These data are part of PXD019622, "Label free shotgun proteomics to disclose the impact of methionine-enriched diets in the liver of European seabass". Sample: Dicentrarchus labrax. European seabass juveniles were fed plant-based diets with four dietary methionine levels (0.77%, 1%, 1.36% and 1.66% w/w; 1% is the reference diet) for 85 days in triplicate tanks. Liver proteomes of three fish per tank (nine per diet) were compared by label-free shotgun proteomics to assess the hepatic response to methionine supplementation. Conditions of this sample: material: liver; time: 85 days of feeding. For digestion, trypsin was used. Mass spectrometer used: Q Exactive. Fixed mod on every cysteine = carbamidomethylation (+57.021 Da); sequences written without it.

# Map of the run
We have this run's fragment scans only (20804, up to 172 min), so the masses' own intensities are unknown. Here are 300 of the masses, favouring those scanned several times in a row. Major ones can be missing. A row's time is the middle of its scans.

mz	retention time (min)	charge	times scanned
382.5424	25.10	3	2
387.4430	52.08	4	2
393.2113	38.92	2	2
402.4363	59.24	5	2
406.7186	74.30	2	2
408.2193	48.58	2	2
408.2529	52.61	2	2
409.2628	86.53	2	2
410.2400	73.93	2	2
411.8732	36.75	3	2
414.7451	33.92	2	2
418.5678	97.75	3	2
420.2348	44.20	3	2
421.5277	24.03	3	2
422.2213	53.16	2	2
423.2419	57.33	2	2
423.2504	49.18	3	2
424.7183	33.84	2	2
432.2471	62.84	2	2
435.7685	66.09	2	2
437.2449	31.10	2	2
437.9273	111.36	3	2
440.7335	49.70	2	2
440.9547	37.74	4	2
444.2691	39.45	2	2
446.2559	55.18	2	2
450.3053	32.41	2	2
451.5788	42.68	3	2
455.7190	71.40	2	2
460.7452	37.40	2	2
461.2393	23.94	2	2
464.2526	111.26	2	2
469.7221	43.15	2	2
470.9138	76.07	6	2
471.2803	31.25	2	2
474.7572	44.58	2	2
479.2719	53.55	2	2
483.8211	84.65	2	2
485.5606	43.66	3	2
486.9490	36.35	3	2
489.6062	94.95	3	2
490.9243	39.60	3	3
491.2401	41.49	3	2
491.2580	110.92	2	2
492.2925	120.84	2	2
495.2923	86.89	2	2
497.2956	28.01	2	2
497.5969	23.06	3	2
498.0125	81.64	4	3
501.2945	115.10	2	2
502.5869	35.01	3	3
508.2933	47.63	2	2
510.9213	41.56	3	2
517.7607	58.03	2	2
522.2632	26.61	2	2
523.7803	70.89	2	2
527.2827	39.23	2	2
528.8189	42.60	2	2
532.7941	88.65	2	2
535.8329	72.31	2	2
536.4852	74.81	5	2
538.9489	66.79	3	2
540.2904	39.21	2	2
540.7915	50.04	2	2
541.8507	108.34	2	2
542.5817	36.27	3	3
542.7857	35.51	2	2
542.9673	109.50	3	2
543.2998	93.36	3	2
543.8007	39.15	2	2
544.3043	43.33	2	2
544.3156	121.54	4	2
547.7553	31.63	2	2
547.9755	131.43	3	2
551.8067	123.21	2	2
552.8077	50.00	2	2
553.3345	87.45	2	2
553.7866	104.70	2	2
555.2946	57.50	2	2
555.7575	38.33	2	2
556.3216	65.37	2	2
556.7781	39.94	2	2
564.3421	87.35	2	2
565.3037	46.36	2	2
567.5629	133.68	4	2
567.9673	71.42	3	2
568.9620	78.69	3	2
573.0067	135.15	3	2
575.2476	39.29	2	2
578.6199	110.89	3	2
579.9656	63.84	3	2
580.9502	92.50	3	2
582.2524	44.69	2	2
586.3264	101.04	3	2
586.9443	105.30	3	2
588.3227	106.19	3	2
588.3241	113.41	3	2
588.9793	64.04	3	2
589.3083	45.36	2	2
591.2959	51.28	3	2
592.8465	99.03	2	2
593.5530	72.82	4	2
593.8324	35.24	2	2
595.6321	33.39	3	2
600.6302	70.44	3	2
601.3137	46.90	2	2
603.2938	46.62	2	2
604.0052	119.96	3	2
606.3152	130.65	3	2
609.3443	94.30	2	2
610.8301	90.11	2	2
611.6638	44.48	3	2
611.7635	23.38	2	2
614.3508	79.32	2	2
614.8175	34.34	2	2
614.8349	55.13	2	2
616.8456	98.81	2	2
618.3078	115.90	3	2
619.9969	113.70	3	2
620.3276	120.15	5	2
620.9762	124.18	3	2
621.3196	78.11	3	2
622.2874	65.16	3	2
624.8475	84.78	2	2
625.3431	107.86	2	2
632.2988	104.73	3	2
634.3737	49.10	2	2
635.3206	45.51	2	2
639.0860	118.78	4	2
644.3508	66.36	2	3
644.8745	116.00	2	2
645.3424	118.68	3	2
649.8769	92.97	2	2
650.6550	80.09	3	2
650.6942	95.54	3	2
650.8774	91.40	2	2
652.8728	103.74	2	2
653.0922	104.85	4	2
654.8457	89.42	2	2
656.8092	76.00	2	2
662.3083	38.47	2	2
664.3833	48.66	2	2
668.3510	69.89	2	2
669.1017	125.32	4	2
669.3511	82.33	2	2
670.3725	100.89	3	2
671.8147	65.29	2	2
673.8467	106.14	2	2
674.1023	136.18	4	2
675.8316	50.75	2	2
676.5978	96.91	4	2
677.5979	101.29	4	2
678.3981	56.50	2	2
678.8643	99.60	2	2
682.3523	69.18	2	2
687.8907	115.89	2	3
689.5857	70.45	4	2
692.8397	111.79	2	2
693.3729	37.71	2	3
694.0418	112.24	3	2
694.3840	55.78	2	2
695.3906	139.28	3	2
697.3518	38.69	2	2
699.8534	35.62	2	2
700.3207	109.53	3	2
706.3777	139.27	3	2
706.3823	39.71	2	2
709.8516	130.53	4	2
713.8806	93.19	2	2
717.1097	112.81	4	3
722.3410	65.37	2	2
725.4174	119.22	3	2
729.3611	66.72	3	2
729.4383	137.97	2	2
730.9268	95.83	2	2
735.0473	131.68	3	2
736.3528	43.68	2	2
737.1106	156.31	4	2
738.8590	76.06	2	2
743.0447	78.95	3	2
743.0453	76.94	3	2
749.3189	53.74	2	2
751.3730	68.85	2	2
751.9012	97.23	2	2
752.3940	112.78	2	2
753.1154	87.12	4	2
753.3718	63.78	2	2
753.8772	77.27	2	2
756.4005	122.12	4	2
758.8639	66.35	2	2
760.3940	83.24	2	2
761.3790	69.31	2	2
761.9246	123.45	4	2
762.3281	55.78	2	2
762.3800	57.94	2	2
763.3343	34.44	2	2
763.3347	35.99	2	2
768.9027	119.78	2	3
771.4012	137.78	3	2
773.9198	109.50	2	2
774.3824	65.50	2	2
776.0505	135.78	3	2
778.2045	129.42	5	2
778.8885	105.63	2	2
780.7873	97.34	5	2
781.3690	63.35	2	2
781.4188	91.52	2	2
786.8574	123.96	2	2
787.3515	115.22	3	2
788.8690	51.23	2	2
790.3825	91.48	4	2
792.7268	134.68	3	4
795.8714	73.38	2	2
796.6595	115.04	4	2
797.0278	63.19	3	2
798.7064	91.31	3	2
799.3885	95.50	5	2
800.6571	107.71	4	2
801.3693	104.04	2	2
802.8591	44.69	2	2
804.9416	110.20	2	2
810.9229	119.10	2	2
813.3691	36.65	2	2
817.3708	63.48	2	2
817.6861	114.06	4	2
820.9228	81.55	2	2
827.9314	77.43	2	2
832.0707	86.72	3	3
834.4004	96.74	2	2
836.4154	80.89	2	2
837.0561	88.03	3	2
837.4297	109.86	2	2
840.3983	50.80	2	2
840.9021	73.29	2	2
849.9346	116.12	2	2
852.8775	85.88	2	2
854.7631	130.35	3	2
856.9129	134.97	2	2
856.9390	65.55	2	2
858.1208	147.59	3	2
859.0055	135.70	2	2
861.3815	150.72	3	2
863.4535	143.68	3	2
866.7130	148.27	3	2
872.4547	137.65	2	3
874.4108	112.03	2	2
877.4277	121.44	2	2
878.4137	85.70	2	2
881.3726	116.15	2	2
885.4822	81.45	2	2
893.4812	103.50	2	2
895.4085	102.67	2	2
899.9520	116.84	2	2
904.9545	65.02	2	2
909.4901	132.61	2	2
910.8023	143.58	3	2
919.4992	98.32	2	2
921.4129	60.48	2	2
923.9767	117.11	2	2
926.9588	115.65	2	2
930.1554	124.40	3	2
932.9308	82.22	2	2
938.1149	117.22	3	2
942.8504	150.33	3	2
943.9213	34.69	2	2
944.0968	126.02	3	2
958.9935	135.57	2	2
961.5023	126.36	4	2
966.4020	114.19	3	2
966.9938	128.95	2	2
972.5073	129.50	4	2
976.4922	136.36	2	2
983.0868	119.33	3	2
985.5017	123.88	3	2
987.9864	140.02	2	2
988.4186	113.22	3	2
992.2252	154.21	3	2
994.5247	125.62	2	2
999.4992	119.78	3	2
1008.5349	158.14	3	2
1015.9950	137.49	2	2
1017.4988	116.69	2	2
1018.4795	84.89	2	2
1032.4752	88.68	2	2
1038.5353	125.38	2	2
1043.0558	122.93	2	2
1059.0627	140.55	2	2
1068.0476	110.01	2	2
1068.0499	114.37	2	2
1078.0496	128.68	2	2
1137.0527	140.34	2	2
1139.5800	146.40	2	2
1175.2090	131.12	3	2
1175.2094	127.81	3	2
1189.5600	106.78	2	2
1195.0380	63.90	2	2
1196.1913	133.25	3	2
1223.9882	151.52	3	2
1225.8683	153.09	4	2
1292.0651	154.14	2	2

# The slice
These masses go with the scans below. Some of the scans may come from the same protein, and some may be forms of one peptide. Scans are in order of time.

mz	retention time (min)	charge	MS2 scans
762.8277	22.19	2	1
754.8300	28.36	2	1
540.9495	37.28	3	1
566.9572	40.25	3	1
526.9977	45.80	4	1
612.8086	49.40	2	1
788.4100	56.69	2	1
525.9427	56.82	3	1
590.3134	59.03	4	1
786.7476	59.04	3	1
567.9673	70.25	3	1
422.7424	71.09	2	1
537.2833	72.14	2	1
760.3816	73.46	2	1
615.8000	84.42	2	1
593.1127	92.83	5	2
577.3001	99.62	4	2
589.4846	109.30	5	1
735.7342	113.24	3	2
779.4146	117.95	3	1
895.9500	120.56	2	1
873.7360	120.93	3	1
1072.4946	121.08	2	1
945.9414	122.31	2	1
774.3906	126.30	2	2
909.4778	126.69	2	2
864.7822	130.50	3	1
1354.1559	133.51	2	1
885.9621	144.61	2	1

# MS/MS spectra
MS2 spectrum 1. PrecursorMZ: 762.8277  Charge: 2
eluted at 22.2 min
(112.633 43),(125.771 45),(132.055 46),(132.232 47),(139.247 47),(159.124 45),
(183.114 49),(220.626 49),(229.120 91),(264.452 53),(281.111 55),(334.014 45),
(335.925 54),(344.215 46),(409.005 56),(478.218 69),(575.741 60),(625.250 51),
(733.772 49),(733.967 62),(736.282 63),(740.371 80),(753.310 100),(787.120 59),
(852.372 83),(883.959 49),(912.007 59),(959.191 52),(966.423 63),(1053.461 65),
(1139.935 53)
Best candidate: LDENSNVQM(+15.99)SDEK (prob. 0.99)
Protein: a variant or close relative of Cytochrome P450 1A1 (cyp1a1, P79716)
Fragment annotation:
* 753.310 = y6
* 229.120 = b2
* 852.372 = y7
* 478.218 = y4
* 1053.461 = y9
* 736.282 = y6-NH3
* 966.423 = y8
* 575.741 = y10-NH3++
* 625.250 = y5

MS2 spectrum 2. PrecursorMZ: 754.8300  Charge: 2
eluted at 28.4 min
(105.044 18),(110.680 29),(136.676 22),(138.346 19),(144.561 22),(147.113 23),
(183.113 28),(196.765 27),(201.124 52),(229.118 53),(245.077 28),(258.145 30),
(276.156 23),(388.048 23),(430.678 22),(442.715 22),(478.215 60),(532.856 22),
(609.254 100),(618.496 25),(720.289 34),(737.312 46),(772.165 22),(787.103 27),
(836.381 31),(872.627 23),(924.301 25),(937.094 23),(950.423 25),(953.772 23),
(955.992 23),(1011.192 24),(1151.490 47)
Compared with scan 1, the neutral mass is about 16.00 Da lighter. Shared peaks include that scan's b2 and y4. Shifted by that mass: that scan's y5 to 609.254, y6 to 737.312, y7 to 836.381, y8 to 950.423.
Best candidate: LDENSNVQMSDEK (prob. 0.99)
Protein: a variant or close relative of Cytochrome P450 1A1 (cyp1a1, P79716)
Fragment annotation:
* 609.254 = y5
* 478.215 = y4
* 229.118 = b2
* 201.124 = a2
* 1151.490 = y10
* 737.312 = y6
* 720.289 = y6-NH3
* 836.381 = y7
* 258.145 = y2-H2O
* 245.077 = internal-DE
* 950.423 = y8
* 276.156 = y2
* 147.113 = y1

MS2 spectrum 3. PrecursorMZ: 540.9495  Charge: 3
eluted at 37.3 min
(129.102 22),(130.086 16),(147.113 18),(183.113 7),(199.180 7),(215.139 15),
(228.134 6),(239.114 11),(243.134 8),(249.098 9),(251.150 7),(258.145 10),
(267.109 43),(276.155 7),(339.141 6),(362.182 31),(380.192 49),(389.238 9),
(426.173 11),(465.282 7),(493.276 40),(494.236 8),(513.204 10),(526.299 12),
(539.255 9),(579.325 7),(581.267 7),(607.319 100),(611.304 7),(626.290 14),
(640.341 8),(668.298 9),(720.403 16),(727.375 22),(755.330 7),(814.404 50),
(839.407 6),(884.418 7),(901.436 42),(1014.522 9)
Best candidate: HELLNLSSSNHLEK (prob. 0.99)
Protein: Eukaryotic translation initiation factor 3 subunit H (EIF3H, A0A8C4I728)
Fragment annotation:
* 607.319 = b5
* 814.404 = y7
* 380.192 = b3
* 267.109 = b2
* 901.436 = y8
* 493.276 = b4
* 362.182 = b3-H2O
* 727.375 = y6
* 129.102 = y1-H2O
* 147.113 = y1
* 130.086 = y1-NH3
* 720.403 = b6
* 215.139 = internal-EL-CO
* 526.299 = y4
* 239.114 = a2
* 426.173 = internal-SSNH
* 258.145 = y2-H2O
* 389.238 = y3
* 249.098 = b2-H2O
* 1014.522 = y9
* 640.341 = y5
* 243.134 = internal-EL
* 494.236 = internal-NHLE
* 579.325 = a5
* 884.418 = y8-NH3
* 251.150 = internal-HL
* 465.282 = a4
* 276.155 = y2
* 228.134 = internal-LN
* 339.141 = internal-SNH

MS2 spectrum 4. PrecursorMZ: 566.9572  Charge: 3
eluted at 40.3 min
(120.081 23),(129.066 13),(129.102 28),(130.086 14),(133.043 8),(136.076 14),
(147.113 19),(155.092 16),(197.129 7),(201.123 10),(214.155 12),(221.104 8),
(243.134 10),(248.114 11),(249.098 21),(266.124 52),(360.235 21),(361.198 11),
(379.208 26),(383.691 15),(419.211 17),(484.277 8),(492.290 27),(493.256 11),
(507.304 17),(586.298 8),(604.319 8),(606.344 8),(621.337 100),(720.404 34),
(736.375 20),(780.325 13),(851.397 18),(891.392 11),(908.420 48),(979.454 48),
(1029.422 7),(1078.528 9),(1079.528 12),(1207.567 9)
Best candidate: HQIIEVAGDDNFGRK (prob. 0.99)
Protein: Rho GTPase-activating protein 1 (arhgap1, A0A8P4KTJ4)
Fragment annotation:
* 621.337 = b5
* 266.124 = b2
* 908.420 = y8
* 979.454 = y9
* 720.404 = b6
* 129.102 = y1-H2O
* 492.290 = b4
* 379.208 = b3
* 120.081 = imm F
* 360.235 = y3
* 249.098 = b2-NH3
* 736.375 = y6
* 147.113 = y1
* 851.397 = y7
* 507.304 = y4
* 130.086 = y1-NH3
* 129.066 = internal-AG
* 361.198 = b3-H2O
* 248.114 = b2-H2O
* 891.392 = y8-NH3
* 243.134 = internal-IE
* 1207.567 = y11
* 484.277 = internal-QIIE

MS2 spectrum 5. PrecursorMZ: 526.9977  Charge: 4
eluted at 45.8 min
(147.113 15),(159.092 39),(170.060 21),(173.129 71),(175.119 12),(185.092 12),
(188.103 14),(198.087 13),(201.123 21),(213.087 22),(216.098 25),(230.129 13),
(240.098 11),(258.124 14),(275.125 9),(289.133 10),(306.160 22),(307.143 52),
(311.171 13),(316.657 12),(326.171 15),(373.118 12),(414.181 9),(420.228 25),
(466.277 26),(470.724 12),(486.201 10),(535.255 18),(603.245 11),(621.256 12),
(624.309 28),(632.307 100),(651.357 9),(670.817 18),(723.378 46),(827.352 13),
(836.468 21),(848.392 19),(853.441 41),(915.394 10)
Best candidate: WATNPHHLVEQCPDICK (prob. 0.90)
Protein: Synaptophysin like 1 (SYPL1, E6ZFJ4)
Fragment annotation:
* 632.307 = y5
* 307.143 = y2
* 159.092 = imm W
* 420.228 = y3
* 535.255 = y4
* 326.171 = internal-PDI
* 147.113 = y1
* 258.124 = b2
* 230.129 = a2
* 827.352 = b7-NH3
* 316.657 = y5++
* 470.724 = b8-NH3++
* 373.118 = internal-CPD
* 289.133 = y2-H2O
* 486.201 = internal-CPDI
* 414.181 = b7-NH3++

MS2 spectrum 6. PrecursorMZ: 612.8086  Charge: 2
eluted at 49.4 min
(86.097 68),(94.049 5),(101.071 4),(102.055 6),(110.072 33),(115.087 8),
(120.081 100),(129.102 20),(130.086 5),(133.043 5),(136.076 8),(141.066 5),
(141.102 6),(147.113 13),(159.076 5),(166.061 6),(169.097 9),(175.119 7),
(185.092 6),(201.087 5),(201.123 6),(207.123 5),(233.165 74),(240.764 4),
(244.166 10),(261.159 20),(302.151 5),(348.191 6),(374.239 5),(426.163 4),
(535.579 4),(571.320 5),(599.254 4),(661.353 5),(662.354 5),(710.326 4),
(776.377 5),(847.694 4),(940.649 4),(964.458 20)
Best candidate: FLSTDGTELNK (prob. 0.99)
Protein: a variant or close relative of Cytochrome P450 1A1 (cyp1a1, P79716)
Fragment annotation:
* 120.081 = imm F
* 233.165 = a2
* 86.097 = imm L/I
* 129.102 = y1-H2O
* 964.458 = b9
* 261.159 = b2
* 147.113 = y1
* 348.191 = b3
* 102.055 = imm E
* 201.123 = internal-LS
* 374.239 = y3
* 661.353 = y6
* 776.377 = y7
* 141.066 = internal-GT-H2O
* 130.086 = y1-NH3
* 159.076 = internal-GT

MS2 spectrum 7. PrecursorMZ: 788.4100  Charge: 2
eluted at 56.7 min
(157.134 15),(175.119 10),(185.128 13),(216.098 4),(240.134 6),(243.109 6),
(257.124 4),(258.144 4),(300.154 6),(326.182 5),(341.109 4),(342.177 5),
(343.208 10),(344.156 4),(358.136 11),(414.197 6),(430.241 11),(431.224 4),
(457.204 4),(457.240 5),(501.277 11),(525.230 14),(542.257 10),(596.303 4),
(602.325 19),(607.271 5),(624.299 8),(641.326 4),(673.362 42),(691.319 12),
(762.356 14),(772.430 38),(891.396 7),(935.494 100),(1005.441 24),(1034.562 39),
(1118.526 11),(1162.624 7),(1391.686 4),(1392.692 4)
Best candidate: ALDNQVYVATASPAR (prob. 0.99)
Protein: omega-amidase (A0A8P4GG50)
Fragment annotation:
* 935.494 = y9
* 673.362 = y7
* 1034.562 = y10
* 772.430 = y8
* 602.325 = y6
* 157.134 = a2
* 525.230 = b5-NH3
* 185.128 = b2
* 430.241 = y4
* 358.136 = internal-DNQ
* 501.277 = y5
* 542.257 = b5
* 175.119 = y1
* 343.208 = y3
* 624.299 = b6-NH3
* 1162.624 = y11
* 414.197 = b4
* 300.154 = b3
* 243.109 = internal-NQ
* 326.182 = y3-NH3
* 342.177 = internal-NQV
* 457.204 = internal-DNQV
* 1392.692 = y13 iso1
* 641.326 = b6
* 1391.686 = y13
Probable co-eluting peptide: LSGAQINEAGCDLAR [z=2] - b3 258.144, b5 457.240, y6 691.319, y7 762.356, y8 891.396, y9 1005.441, y10 1118.526

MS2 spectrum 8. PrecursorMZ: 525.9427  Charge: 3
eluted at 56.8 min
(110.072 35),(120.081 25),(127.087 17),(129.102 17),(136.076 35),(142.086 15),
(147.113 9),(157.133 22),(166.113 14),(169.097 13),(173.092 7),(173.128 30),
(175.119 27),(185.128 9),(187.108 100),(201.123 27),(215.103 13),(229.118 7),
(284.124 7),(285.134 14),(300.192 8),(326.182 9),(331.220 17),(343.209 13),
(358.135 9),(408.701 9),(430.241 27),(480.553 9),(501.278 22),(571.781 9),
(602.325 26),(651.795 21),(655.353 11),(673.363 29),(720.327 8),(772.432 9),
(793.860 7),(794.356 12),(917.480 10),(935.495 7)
Same neutral mass as scan 7, in a different charge state and at about the same time. Shared peaks include scan 7's y1, y3, y4, y5, y6, y7, y8 and y9.
Best candidate: ALDNQVYVATASPAR (prob. 0.99)
Protein: omega-amidase (A0A8P4GG50)
Fragment annotation:
* 136.076 = imm Y
* 673.363 = y7
* 175.119 = y1
* 430.241 = y4
* 602.325 = y6
* 501.278 = y5
* 157.133 = a2
* 343.209 = y3
* 655.353 = y7-H2O
* 917.480 = y9-H2O
* 185.128 = b2
* 358.135 = internal-DNQ
* 772.432 = y8
* 326.182 = y3-NH3
* 935.495 = y9

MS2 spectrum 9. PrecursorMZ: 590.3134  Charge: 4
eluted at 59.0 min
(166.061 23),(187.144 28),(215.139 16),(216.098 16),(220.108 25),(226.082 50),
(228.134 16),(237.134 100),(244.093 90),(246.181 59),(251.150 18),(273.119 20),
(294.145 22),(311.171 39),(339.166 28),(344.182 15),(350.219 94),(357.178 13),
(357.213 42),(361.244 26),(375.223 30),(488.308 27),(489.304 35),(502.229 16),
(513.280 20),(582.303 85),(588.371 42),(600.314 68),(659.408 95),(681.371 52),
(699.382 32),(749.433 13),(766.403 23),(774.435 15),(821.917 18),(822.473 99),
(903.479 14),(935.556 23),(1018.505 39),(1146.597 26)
Best candidate: VHLYSVQGNTLKDEGQTIEVK (prob. 0.99)
Protein: WD repeat-containing protein 1 (WDR1, E6ZG03)
Fragment annotation:
* 237.134 = b2
* 350.219 = b3
* 582.303 = b5-H2O
* 600.314 = b5
* 246.181 = y2
* 681.371 = b6-H2O
* 357.213 = y3-H2O
* 1018.505 = y9
* 699.382 = b6
* 375.223 = y3
* 187.144 = internal-TL-CO
* 488.308 = y4
* 1146.597 = y10
* 766.403 = y14++
* 273.119 = internal-GNT
* 513.280 = b4
* 251.150 = internal-HL
* 821.917 = y15-NH3++
* 216.098 = internal-NT
* 215.139 = internal-TL
* 228.134 = internal-VQ
* 344.182 = internal-TIE
* 774.435 = y7
* 903.479 = y8

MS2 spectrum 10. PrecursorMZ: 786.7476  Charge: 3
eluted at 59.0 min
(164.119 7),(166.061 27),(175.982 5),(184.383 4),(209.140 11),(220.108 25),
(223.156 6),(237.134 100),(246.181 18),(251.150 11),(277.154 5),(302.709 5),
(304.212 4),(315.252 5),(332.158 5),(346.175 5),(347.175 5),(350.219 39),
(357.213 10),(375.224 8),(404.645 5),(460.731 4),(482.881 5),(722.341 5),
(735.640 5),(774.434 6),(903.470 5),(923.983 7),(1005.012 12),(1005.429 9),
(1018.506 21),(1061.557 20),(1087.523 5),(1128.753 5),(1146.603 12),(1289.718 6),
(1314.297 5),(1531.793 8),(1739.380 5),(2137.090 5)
Same neutral mass as scan 9, at another charge and at about the same time. Shared peaks include scan 9's b2, b3, y2, y3, y7, y8, y9 and y10.
Best candidate: VHLYSVQGNTLKDEGQTIEVK (prob. 0.90)
Protein: WD repeat-containing protein 1 (WDR1, E6ZG03)
Fragment annotation:
* 237.134 = b2
* 350.219 = b3
* 1018.506 = y9
* 1061.557 = y19++
* 246.181 = y2
* 1146.603 = y10
* 1005.012 = y18++
* 209.140 = a2
* 251.150 = internal-HL
* 357.213 = y3-H2O
* 1531.793 = y14
* 375.224 = y3
* 223.156 = internal-HL-CO
* 774.434 = y7
* 903.470 = y8
* 277.154 = internal-LY

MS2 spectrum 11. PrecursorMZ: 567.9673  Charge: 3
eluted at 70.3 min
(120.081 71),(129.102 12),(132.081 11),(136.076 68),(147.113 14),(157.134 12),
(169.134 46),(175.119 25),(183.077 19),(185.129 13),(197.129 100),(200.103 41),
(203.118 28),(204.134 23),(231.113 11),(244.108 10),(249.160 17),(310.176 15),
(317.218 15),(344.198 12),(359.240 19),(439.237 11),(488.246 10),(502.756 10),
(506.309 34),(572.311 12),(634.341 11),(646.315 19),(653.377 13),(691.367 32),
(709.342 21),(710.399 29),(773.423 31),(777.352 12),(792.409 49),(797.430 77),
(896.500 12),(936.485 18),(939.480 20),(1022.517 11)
Best candidate: LYHHTGPVSGFFALR (prob. 0.99)
Protein: Alanine--glyoxylate aminotransferase (A0A8C4EA06)
Fragment annotation:
* 797.430 = y7
* 120.081 = imm F
* 136.076 = imm Y
* 506.309 = y4
* 710.399 = y6
* 175.119 = y1
* 709.342 = b6
* 359.240 = y3
* 249.160 = a2
* 653.377 = y5
* 896.500 = y8

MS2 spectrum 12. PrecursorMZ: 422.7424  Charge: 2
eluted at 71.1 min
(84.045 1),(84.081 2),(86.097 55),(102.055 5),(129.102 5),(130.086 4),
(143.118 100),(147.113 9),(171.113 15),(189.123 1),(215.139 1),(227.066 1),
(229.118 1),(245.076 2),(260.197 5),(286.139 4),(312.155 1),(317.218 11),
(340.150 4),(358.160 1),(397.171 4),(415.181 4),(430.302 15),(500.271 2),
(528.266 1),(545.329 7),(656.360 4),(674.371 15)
Best candidate: GLEDLGLK (prob. 0.99)
Protein: Alanine--glyoxylate aminotransferase (A0A8C4EA06)
Fragment annotation:
* 143.118 = a2
* 86.097 = imm L/I
* 171.113 = b2
* 674.371 = y6
* 430.302 = y4
* 317.218 = y3
* 147.113 = y1
* 545.329 = y5
* 129.102 = y1-H2O
* 102.055 = imm E
* 260.197 = y2
* 415.181 = b4
* 656.360 = y6-H2O
* 286.139 = internal-DLG
* 397.171 = b4-H2O
* 130.086 = y1-NH3
* 340.150 = internal-LED-H2O
* 245.076 = internal-ED
* 84.081 = imm K-NH3
* 500.271 = a5
* 84.045 = imm E-H2O
* 358.160 = internal-LED
* 227.066 = internal-ED-H2O
* 528.266 = b5
* 229.118 = internal-DL

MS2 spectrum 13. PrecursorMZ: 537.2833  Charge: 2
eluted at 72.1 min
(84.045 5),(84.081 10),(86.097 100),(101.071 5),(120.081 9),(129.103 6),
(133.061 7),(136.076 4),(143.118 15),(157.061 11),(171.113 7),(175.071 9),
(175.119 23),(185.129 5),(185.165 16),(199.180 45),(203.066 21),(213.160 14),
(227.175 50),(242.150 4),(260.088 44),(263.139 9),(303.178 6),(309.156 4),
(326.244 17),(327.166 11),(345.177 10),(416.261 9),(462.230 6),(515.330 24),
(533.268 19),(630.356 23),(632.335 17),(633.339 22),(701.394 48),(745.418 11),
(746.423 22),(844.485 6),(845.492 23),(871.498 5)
Best candidate: SDGLADVLQR (prob. 0.99)
Protein: K Homology domain-containing protein (LOC127365047, A0A8P4K8F4)
Fragment annotation:
* 86.097 = imm L/I
* 701.394 = y6
* 260.088 = b3
* 515.330 = y4
* 175.119 = y1
* 630.356 = y5
* 203.066 = b2
* 185.165 = internal-VL-CO
* 143.118 = internal-GL-CO
* 213.160 = internal-VL
* 175.071 = a2
* 416.261 = y3
* 171.113 = internal-GL
* 303.178 = y2
* 871.498 = y8
* 101.071 = imm Q
* 185.129 = internal-LA
* 84.045 = imm Q-NH3
* 242.150 = internal-LQ
Probable co-eluting peptide: ILVLVASAER [z=2] - b2 227.175, b3 326.244, y4 462.230, y5 533.268, y6 632.335, y7 745.418, y8 844.485

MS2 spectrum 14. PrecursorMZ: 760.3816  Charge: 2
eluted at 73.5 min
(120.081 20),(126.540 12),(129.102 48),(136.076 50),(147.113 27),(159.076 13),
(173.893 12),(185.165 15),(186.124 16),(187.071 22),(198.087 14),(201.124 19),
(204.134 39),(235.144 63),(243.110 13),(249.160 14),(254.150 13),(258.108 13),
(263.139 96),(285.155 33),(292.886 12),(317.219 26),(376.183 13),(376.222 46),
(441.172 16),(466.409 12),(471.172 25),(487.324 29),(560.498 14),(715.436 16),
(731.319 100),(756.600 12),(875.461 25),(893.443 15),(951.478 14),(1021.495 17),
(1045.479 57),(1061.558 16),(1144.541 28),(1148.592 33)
Best candidate: VYLVGGSIPEEDGGK (prob. 0.85); else anything else (prob. 0.15)
Protein: omega-amidase (A0A8P4GG50)
Fragment annotation:
* 731.319 = y7
* 263.139 = b2
* 235.144 = a2
* 1045.479 = y11
* 136.076 = imm Y
* 129.102 = y1-H2O
* 376.222 = b3
* 204.134 = y2
* 1144.541 = y12
* 147.113 = y1
* 471.172 = internal-PEED
* 201.124 = internal-SI
* 186.124 = y2-H2O
* 376.183 = y4

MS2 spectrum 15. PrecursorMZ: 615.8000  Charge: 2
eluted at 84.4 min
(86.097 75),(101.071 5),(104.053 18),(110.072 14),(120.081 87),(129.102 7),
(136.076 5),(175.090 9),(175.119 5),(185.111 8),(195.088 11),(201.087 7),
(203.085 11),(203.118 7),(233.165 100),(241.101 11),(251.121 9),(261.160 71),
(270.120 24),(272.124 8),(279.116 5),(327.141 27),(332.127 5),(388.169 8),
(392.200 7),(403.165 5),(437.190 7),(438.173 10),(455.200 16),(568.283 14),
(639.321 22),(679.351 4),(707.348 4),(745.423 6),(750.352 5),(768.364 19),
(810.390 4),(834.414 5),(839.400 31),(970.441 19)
Best candidate: LFMAEALQGHN (prob. 0.99)
Protein: Eukaryotic translation initiation factor 3 subunit H (EIF3H, A0A8C4I728)
Fragment annotation:
* 233.165 = a2
* 120.081 = imm F
* 86.097 = imm L/I
* 261.160 = b2
* 839.400 = y8
* 327.141 = y3
* 270.120 = y2
* 639.321 = y6
* 970.441 = y9
* 768.364 = y7
* 104.053 = imm M
* 455.200 = y4
* 568.283 = y5
* 110.072 = imm H
* 195.088 = internal-GH
* 203.085 = internal-MA
* 438.173 = y4-NH3
* 175.090 = internal-MA-CO
* 251.121 = internal-FM-CO
* 272.124 = internal-AEA
* 201.087 = internal-AE
* 437.190 = y4-H2O
* 392.200 = b3
* 332.127 = internal-MAE
* 279.116 = internal-FM
* 403.165 = internal-MAEA
* 750.352 = y7-H2O
* 101.071 = imm Q

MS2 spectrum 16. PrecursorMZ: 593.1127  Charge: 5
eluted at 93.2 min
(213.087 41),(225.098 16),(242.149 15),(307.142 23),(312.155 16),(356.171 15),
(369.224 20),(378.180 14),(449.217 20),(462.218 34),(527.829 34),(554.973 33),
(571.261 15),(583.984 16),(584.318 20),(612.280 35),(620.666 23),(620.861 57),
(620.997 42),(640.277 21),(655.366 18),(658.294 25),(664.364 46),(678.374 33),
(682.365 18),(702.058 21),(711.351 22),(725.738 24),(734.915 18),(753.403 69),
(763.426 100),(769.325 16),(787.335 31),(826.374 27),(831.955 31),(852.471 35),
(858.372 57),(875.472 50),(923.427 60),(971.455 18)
Best candidate: FAHTNSEALLQSHGIDGEGVILFRPPR (prob. 0.99)
Protein: Protein disulfide-isomerase (pdia3, A0A8C4DMZ4)
Fragment annotation:
* 763.426 = y14++
* 858.372 = b8
* 620.861 = y11++
* 875.472 = y16++
* 664.364 = y18+++
* 527.829 = y9++
* 554.973 = y15+++
* 678.374 = y12++
* 787.335 = b7
* 831.955 = y15++
* 658.294 = b6
* 725.738 = y20+++
* 702.058 = y19+++
* 640.277 = b6-H2O
* 584.318 = y16+++ iso1
* 369.224 = y3
* 734.915 = y13++
* 655.366 = y5-NH3
* 971.455 = b9
* 769.325 = b7-H2O
* 225.098 = internal-SH
* 583.984 = y16+++
* 242.149 = internal-LQ
* 571.261 = b5
* 356.171 = b3

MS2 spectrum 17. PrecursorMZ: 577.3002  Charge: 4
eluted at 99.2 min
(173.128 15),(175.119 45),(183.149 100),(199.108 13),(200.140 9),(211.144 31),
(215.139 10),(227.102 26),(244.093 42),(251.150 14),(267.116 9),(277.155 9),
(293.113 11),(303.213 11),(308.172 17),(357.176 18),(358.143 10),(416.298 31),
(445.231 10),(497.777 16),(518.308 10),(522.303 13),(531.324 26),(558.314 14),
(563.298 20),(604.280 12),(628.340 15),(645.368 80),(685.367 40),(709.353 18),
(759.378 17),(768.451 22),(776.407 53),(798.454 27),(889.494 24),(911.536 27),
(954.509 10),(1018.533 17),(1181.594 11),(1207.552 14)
Best candidate: PIIGHLHPEMYEIMNDIKR (prob. 0.99)
Protein: Alanine--glyoxylate aminotransferase (A0A8C4EA06)
Fragment annotation:
* 183.149 = a2
* 645.368 = y5
* 776.407 = y6
* 175.119 = y1
* 211.144 = b2
* 416.298 = y3
* 227.102 = internal-PE
* 531.324 = y4
* 889.494 = y7
* 768.451 = b7
* 563.298 = b10++
* 709.353 = b12++
* 308.172 = internal-IGH
* 759.378 = y6-NH3
* 1018.533 = y8
* 497.777 = b9++
* 628.340 = y5-NH3
* 251.150 = internal-HL
* 199.108 = internal-PE-CO
* 293.113 = internal-YE
* 1181.594 = y9
* 303.213 = y2
* 358.143 = internal-PEM
* 445.231 = internal-GHLH
* 518.308 = b5
* 200.140 = y3-NH3++

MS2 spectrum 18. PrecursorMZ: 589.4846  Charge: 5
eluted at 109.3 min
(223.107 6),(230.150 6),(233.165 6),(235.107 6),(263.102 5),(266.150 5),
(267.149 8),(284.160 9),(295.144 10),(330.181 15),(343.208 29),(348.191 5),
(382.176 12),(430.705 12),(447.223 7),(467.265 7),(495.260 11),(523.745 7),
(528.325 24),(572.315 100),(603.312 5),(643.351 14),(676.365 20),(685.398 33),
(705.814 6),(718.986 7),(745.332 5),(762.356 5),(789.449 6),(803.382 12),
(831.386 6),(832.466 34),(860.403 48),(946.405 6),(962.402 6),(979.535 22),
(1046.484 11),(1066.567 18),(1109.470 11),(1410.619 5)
Best candidate: TKPVSYLFDMTHLSNYWGCDGKPAR (prob. 0.90)
Protein: Alanine--glyoxylate aminotransferase (A0A8C4EA06)
Fragment annotation:
* 860.403 = y8
* 343.208 = y3
* 528.325 = y5
* 676.365 = b6
* 643.351 = y6
* 803.382 = y7
* 430.705 = y8++
* 1046.484 = y9
* 284.160 = internal-PVS
* 447.223 = internal-PVSY
* 523.745 = y9++
* 718.986 = y18+++
* 705.814 = y12++
* 789.449 = b7
* 230.150 = b2
* 1410.619 = y12
* 266.150 = internal-PVS-H2O
* 762.356 = y13++

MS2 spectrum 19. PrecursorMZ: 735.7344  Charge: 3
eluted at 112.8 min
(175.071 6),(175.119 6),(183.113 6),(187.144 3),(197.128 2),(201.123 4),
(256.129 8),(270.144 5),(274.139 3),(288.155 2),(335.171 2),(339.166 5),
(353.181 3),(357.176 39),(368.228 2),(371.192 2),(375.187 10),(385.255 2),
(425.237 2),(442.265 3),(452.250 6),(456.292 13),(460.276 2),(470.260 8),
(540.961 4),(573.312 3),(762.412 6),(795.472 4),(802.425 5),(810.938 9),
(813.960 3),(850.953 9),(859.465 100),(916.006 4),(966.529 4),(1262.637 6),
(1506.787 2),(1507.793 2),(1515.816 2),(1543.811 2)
Best candidate: SSVTIPPPACMLRPLEAPLR (prob. 0.99)
Protein: Alanine--glyoxylate aminotransferase (A0A8C4EA06)
Fragment annotation:
* 859.465 = y15++
* 357.176 = b4-H2O
* 456.292 = y4
* 375.187 = b4
* 810.938 = b15++
* 850.953 = y15-NH3++
* 470.260 = b5-H2O
* 256.129 = b3-H2O
* 175.119 = y1
* 762.412 = y13++
* 183.113 = internal-VT-H2O
* 175.071 = b2
* 270.144 = internal-SVT-H2O
* 802.425 = b15-NH3++
* 966.529 = y17++
* 916.006 = y16++
* 795.472 = y7
* 201.123 = internal-VT
* 274.139 = b3
* 1507.793 = y13-NH3 iso1
* 1506.787 = y13-NH3
* 368.228 = y3-NH3
* 288.155 = internal-SVT
* 385.255 = y3

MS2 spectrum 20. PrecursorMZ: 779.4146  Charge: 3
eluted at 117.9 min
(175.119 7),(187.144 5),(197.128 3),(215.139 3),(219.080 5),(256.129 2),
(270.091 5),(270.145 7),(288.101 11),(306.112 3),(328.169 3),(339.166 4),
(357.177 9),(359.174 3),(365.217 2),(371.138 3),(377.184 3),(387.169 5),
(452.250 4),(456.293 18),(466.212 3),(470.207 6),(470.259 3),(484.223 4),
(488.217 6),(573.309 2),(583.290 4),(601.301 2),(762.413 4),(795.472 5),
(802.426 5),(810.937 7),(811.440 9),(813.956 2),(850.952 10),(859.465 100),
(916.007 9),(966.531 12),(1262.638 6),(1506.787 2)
Relative to scan 19, the neutral mass is about 131.04 Da heavier. The peaks in common include scan 19's y1, y4, y7, y13++, y15++, y16++ and y17++. Shifted by that mass: that scan's b2 to 306.112 (b3 here).
Best candidate: MSSVTIPPPACMLRPLEAPLR (prob. 0.99)
Protein: Alanine--glyoxylate aminotransferase (A0A8C4EA06)
Fragment annotation:
* 859.465 = y15++
* 456.293 = y4
* 966.531 = y17++
* 288.101 = b3-H2O
* 850.952 = y15-NH3++
* 916.007 = y16++
* 811.440 = y14++ iso1
* 175.119 = y1
* 810.937 = y14++
* 488.217 = b5-H2O
* 802.426 = y14-NH3++
* 387.169 = b4-H2O
* 187.144 = internal-TI-CO
* 219.080 = b2
* 795.472 = y7
* 762.413 = y13++
* 215.139 = internal-TI
* 306.112 = b3
* 197.128 = internal-TI-H2O
* 1506.787 = y13-NH3
* 601.301 = b6-H2O

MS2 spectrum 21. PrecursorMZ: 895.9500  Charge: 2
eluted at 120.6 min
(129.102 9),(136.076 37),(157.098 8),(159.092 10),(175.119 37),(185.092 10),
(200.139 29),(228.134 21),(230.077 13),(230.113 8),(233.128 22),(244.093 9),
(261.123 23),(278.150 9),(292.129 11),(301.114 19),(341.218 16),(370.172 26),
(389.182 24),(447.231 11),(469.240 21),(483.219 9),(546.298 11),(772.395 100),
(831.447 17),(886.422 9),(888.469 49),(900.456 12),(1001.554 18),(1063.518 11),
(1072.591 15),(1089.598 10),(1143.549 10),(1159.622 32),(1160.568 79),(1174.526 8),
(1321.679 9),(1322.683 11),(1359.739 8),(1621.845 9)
Best candidate: DNAMSLSAIGPINNFAR (prob. 0.99)
Protein: Rho GTPase-activating protein 1 (arhgap1, A0A8P4KTJ4)
Fragment annotation:
* 888.469 = y8
* 175.119 = y1
* 1159.622 = y11
* 301.114 = b3
* 1001.554 = y9
* 831.447 = y7
* 1072.591 = y10
* 230.077 = b2
* 1359.739 = y13

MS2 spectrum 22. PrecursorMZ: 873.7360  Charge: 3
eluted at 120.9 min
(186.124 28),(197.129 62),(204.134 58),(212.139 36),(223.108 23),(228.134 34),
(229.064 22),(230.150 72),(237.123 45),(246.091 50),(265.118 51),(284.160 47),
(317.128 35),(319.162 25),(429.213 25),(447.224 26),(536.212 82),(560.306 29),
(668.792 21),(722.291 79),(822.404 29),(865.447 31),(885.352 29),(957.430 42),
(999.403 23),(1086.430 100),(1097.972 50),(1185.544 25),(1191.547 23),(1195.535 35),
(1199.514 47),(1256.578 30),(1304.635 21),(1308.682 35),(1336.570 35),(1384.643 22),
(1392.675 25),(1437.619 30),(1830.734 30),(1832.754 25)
Against scan 18, this peptide measures about 324.20 Da lighter. Shared peaks include that scan's b2. Moved by the same mass: that scan's y8 to 536.212 (y5 here), y9 to 722.291 (y6 here), y12 to 1086.430 (y9 here).
Best candidate: TKPVSYLFDMTHLSNYWGCDGK (prob. 0.99)
Protein: Alanine--glyoxylate aminotransferase (A0A8C4EA06)
Fragment annotation:
* 1086.430 = y9
* 536.212 = y5
* 722.291 = y6
* 230.150 = b2
* 197.129 = internal-PV
* 204.134 = y2
* 1199.514 = y10
* 284.160 = internal-PVS
* 212.139 = b2-H2O
* 1336.570 = y11
* 1195.535 = y20++
* 1437.619 = y12
* 560.306 = internal-PVSYL
* 885.352 = y7
* 186.124 = y2-H2O
* 447.224 = internal-PVSY
* 319.162 = y3
* 999.403 = y8
* 668.792 = y11++

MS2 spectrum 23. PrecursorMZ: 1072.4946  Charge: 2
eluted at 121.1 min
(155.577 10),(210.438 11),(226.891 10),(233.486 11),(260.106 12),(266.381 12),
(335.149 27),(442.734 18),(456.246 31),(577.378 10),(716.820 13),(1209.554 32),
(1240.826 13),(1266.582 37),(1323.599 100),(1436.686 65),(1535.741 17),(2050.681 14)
Best candidate: EGVYCVLGGPSFETIAECR (prob. 0.90)
Protein: Purine nucleoside phosphorylase (A0A8C4HG48)
Fragment annotation:
* 1323.599 = y12
* 1436.686 = y13
* 1266.582 = b12
* 1209.554 = y10
* 335.149 = y2
* 1535.741 = y14
* 260.106 = internal-CV

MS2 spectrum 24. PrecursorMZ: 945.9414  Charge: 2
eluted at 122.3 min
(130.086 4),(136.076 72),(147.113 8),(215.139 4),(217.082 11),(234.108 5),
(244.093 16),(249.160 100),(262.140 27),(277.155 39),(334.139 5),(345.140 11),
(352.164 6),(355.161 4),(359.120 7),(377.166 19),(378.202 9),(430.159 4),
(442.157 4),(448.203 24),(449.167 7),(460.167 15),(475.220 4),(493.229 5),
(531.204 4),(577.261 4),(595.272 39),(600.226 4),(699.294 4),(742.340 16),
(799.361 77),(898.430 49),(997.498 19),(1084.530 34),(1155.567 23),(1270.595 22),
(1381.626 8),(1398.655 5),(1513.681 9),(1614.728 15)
Best candidate: YITDQDASVVGFFADDK (prob. 0.99)
Protein: Protein disulfide-isomerase (pdia3, A0A8C4DMZ4)
Fragment annotation:
* 249.160 = a2
* 799.361 = y7
* 136.076 = imm Y
* 898.430 = y8
* 277.155 = b2
* 595.272 = y5
* 1084.530 = y10
* 262.140 = y2
* 448.203 = y4
* 1155.567 = y11
* 1270.595 = y12
* 377.166 = y3
* 997.498 = y9
* 244.093 = internal-DQ
* 742.340 = y6
* 1614.728 = y15
* 460.167 = internal-TDQD
* 217.082 = internal-TD
* 345.140 = internal-TDQ
* 1513.681 = y14
* 378.202 = b3
* 147.113 = y1
* 1381.626 = y13-NH3
* 359.120 = internal-DQD
* 449.167 = internal-FADD
* 352.164 = internal-GFF
* 493.229 = b4
* 1398.655 = y13
* 334.139 = internal-FAD
* 215.139 = internal-IT
* 130.086 = y1-NH3
* 430.159 = internal-DQDA
* 475.220 = b4-H2O
* 577.261 = y5-H2O

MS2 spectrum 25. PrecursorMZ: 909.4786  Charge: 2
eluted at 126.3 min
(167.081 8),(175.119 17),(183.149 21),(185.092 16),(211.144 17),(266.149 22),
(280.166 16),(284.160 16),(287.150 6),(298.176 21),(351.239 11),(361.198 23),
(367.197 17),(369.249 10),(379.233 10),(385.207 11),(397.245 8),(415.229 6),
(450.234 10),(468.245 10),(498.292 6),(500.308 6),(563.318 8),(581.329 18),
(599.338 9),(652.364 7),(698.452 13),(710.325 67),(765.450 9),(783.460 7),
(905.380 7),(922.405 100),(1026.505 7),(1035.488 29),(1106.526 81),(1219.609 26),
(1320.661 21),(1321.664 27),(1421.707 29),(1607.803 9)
Best candidate: LPSVTTIAIPDGYEWR (prob. 0.99)
Protein: Alanine--glyoxylate aminotransferase (A0A8C4EA06)
Fragment annotation:
* 922.405 = y7
* 1106.526 = y9
* 710.325 = y5
* 1421.707 = y12
* 1035.488 = y8
* 1321.664 = y11 iso1
* 1219.609 = y10
* 361.198 = y2
* 266.149 = internal-PSV-H2O
* 183.149 = a2
* 1320.661 = y11
* 298.176 = b3
* 581.329 = b6-H2O
* 211.144 = b2
* 175.119 = y1
* 284.160 = internal-PSV
* 185.092 = internal-PS
* 280.166 = b3-H2O
* 385.207 = internal-PSVT
* 379.233 = b4-H2O
* 369.249 = a4
* 1607.803 = y14
* 599.338 = b6
* 765.450 = b8-H2O
* 167.081 = internal-PS-H2O
* 397.245 = b4
* 905.380 = y7-NH3
* 783.460 = b8
* 498.292 = b5

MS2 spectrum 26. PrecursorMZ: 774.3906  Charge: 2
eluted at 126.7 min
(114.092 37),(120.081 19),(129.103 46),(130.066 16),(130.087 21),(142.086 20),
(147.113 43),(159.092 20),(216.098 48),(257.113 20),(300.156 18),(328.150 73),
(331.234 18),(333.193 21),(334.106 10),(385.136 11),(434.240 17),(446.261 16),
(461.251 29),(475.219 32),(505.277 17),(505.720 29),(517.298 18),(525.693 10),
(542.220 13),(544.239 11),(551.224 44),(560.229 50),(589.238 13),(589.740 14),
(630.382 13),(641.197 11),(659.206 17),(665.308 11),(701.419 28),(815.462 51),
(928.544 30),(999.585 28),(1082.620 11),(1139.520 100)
Best candidate: TNADM(+15.99)ALNALADALK (prob. 0.99)
Protein: Alanine--glyoxylate aminotransferase (A0A8C4EA06)
Fragment annotation:
* 815.462 = y8
* 216.098 = b2
* 129.103 = y1-H2O
* 147.113 = y1
* 928.544 = y9
* 701.419 = y7
* 999.585 = y10
* 130.087 = y1-NH3
* 331.234 = y3
* 300.156 = internal-LAD
* 517.298 = y5
* 446.261 = y4
* 630.382 = y6
* 1082.620 = y11-CH4SO
* 385.136 = b4-NH3
* 334.106 = internal-ADM(+15.99)

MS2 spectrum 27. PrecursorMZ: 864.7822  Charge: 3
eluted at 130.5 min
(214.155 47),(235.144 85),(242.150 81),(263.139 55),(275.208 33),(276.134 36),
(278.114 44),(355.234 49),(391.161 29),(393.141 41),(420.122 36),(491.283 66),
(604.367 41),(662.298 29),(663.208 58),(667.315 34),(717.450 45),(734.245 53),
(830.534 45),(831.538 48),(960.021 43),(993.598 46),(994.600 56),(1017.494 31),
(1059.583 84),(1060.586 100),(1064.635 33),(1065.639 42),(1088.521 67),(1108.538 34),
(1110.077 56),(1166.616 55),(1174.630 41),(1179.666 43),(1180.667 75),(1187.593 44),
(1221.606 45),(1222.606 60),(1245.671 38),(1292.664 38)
Best candidate: AHTASAQLQAELAIVANQIEEQEK (prob. 0.90)
Protein: SEC23 interacting protein (sec23ip, A0A8C4E8B8)
Fragment annotation:
* 1088.521 = y9
* 1222.606 = b12 iso1
* 1221.606 = b12
* 1187.593 = y10
* 1292.664 = b13
* 1108.538 = b11
* 667.315 = b7
* 1017.494 = y8
* 662.298 = y5

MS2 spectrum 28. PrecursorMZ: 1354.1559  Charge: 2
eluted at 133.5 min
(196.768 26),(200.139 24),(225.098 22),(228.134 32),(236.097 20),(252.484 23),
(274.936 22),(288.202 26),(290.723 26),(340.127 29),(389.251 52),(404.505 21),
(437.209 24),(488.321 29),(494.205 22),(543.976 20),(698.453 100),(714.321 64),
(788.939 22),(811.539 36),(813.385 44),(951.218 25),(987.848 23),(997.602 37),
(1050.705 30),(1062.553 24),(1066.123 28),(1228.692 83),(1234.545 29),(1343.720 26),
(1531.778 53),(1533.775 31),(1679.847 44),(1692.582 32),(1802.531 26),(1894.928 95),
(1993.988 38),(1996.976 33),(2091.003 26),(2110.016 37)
Best candidate: NIFSHDVSEFGMDGSSGELPLVTIR (prob. 0.99)
Protein: Protein disulfide-isomerase (pdia3, A0A8C4DMZ4)
Fragment annotation:
* 698.453 = y6
* 1894.928 = y18
* 1228.692 = y12
* 714.321 = b6
* 1531.778 = y15
* 389.251 = y3
* 813.385 = b7
* 1993.988 = y19
* 997.602 = y9
* 811.539 = y7
* 228.134 = b2
* 488.321 = y4
* 340.127 = internal-SHD
* 2091.003 = y20-H2O
* 288.202 = y2
* 1343.720 = y13
* 200.139 = a2
* 225.098 = internal-SH

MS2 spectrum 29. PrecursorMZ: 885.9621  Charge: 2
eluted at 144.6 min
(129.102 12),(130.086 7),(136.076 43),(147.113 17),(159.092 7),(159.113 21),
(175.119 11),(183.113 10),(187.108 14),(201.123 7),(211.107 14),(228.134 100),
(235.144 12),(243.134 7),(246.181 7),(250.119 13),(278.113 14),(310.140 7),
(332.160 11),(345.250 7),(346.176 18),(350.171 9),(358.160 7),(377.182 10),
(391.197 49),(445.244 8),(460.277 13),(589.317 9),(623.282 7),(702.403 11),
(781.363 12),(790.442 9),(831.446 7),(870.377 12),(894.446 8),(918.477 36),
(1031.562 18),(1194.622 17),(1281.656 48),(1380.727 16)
Best candidate: INYVSYLSELEDVVK (prob. 0.99)
Protein: Rho GTPase-activating protein 1 (arhgap1, A0A8P4KTJ4)
Fragment annotation:
* 228.134 = b2
* 391.197 = b3
* 1281.656 = y11
* 136.076 = imm Y
* 918.477 = y8
* 159.113 = internal-VS-CO
* 1031.562 = y9
* 147.113 = y1
* 1194.622 = y10
* 1380.727 = y12
* 278.113 = internal-NY
* 211.107 = b2-NH3
* 187.108 = internal-VS
* 250.119 = internal-NY-CO
* 460.277 = y4
* 129.102 = y1-H2O
* 332.160 = internal-YVS-H2O
* 702.403 = y6
* 183.113 = internal-LS-H2O
* 377.182 = internal-NYV
* 589.317 = y5
* 350.171 = internal-YVS
* 243.134 = internal-EL
* 130.086 = y1-NH3
* 201.123 = internal-LS
* 358.160 = internal-LED
* 246.181 = y2
* 345.250 = y3
* 831.446 = y7

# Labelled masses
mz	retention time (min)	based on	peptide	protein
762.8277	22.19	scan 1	LDENSNVQM(+15.99)SDEK	a variant or close relative of cyp1a1
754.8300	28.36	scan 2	LDENSNVQMSDEK	a variant or close relative of cyp1a1
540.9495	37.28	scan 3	HELLNLSSSNHLEK	EIF3H
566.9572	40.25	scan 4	HQIIEVAGDDNFGRK	arhgap1
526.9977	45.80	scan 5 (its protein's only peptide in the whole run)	WATNPHHLVEQCPDICK	SYPL1 (rests on one peptide)
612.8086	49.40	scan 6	FLSTDGTELNK	a variant or close relative of cyp1a1
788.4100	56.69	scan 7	ALDNQVYVATASPAR	omega-amidase (A0A8P4GG50)
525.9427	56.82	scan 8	ALDNQVYVATASPAR	omega-amidase (A0A8P4GG50)
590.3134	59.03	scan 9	VHLYSVQGNTLKDEGQTIEVK	WDR1
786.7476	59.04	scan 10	VHLYSVQGNTLKDEGQTIEVK	WDR1
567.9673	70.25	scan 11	LYHHTGPVSGFFALR	Alanine--glyoxylate aminotransferase (A0A8C4EA06)
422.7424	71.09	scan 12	GLEDLGLK	Alanine--glyoxylate aminotransferase (A0A8C4EA06)
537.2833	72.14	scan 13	SDGLADVLQR	K Homology domain-containing protein (A0A8P4K8F4)
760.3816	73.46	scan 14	VYLVGGSIPEEDGGK	omega-amidase (A0A8P4GG50)
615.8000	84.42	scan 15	LFMAEALQGHN	EIF3H
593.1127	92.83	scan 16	FAHTNSEALLQSHGIDGEGVILFRPPR	pdia3
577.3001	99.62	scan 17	PIIGHLHPEMYEIMNDIKR	Alanine--glyoxylate aminotransferase (A0A8C4EA06)
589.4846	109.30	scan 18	TKPVSYLFDMTHLSNYWGCDGKPAR	Alanine--glyoxylate aminotransferase (A0A8C4EA06)
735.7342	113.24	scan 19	SSVTIPPPACMLRPLEAPLR	Alanine--glyoxylate aminotransferase (A0A8C4EA06)
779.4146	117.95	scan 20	MSSVTIPPPACMLRPLEAPLR	Alanine--glyoxylate aminotransferase (A0A8C4EA06)
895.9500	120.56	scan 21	DNAMSLSAIGPINNFAR	arhgap1
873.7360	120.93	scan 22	TKPVSYLFDMTHLSNYWGCDGK	Alanine--glyoxylate aminotransferase (A0A8C4EA06)
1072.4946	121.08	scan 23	EGVYCVLGGPSFETIAECR	Purine nucleoside phosphorylase (A0A8C4HG48)
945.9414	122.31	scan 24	YITDQDASVVGFFADDK	pdia3
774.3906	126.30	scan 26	TNADM(+15.99)ALNALADALK	Alanine--glyoxylate aminotransferase (A0A8C4EA06)
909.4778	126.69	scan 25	LPSVTTIAIPDGYEWR	Alanine--glyoxylate aminotransferase (A0A8C4EA06)
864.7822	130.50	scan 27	AHTASAQLQAELAIVANQIEEQEK	sec23ip
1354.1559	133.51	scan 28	NIFSHDVSEFGMDGSSGELPLVTIR	pdia3
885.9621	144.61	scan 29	INYVSYLSELEDVVK	arhgap1

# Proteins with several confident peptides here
- Scans 1, 2 and 6: 2 peptides of Cytochrome P450 1A1 (cyp1a1, P79716) or of its close relatives.
- Scans 3 and 15: 2 peptides of Eukaryotic translation initiation factor 3 subunit H (EIF3H, A0A8C4I728). These scans cover residues 218-231 and 331-341 of its 341 residues.
- Scans 4, 21 and 29: 3 peptides of Rho GTPase-activating protein 1 (arhgap1, A0A8P4KTJ4). These scans cover residues 68-82, 184-198 and 403-419 of its 430 residues.
- Scans 7, 8 and 14: 2 peptides of omega-amidase (A0A8P4GG50). These scans cover residues 95-109 and 213-227 of its 296 residues.
- Scans 11, 12, 17, 18, 19, 20, 22, 25 and 26: 9 peptides of Alanine--glyoxylate aminotransferase (A0A8C4EA06). These scans cover residues 40-60, 81-99, 272-311, 339-346, 356-371 and 409-423 of its 430 residues.
- Scans 16, 24 and 28: 3 peptides of Protein disulfide-isomerase (pdia3, A0A8C4DMZ4). These scans cover residues 145-161, 181-207 and 302-326 of its 508 residues.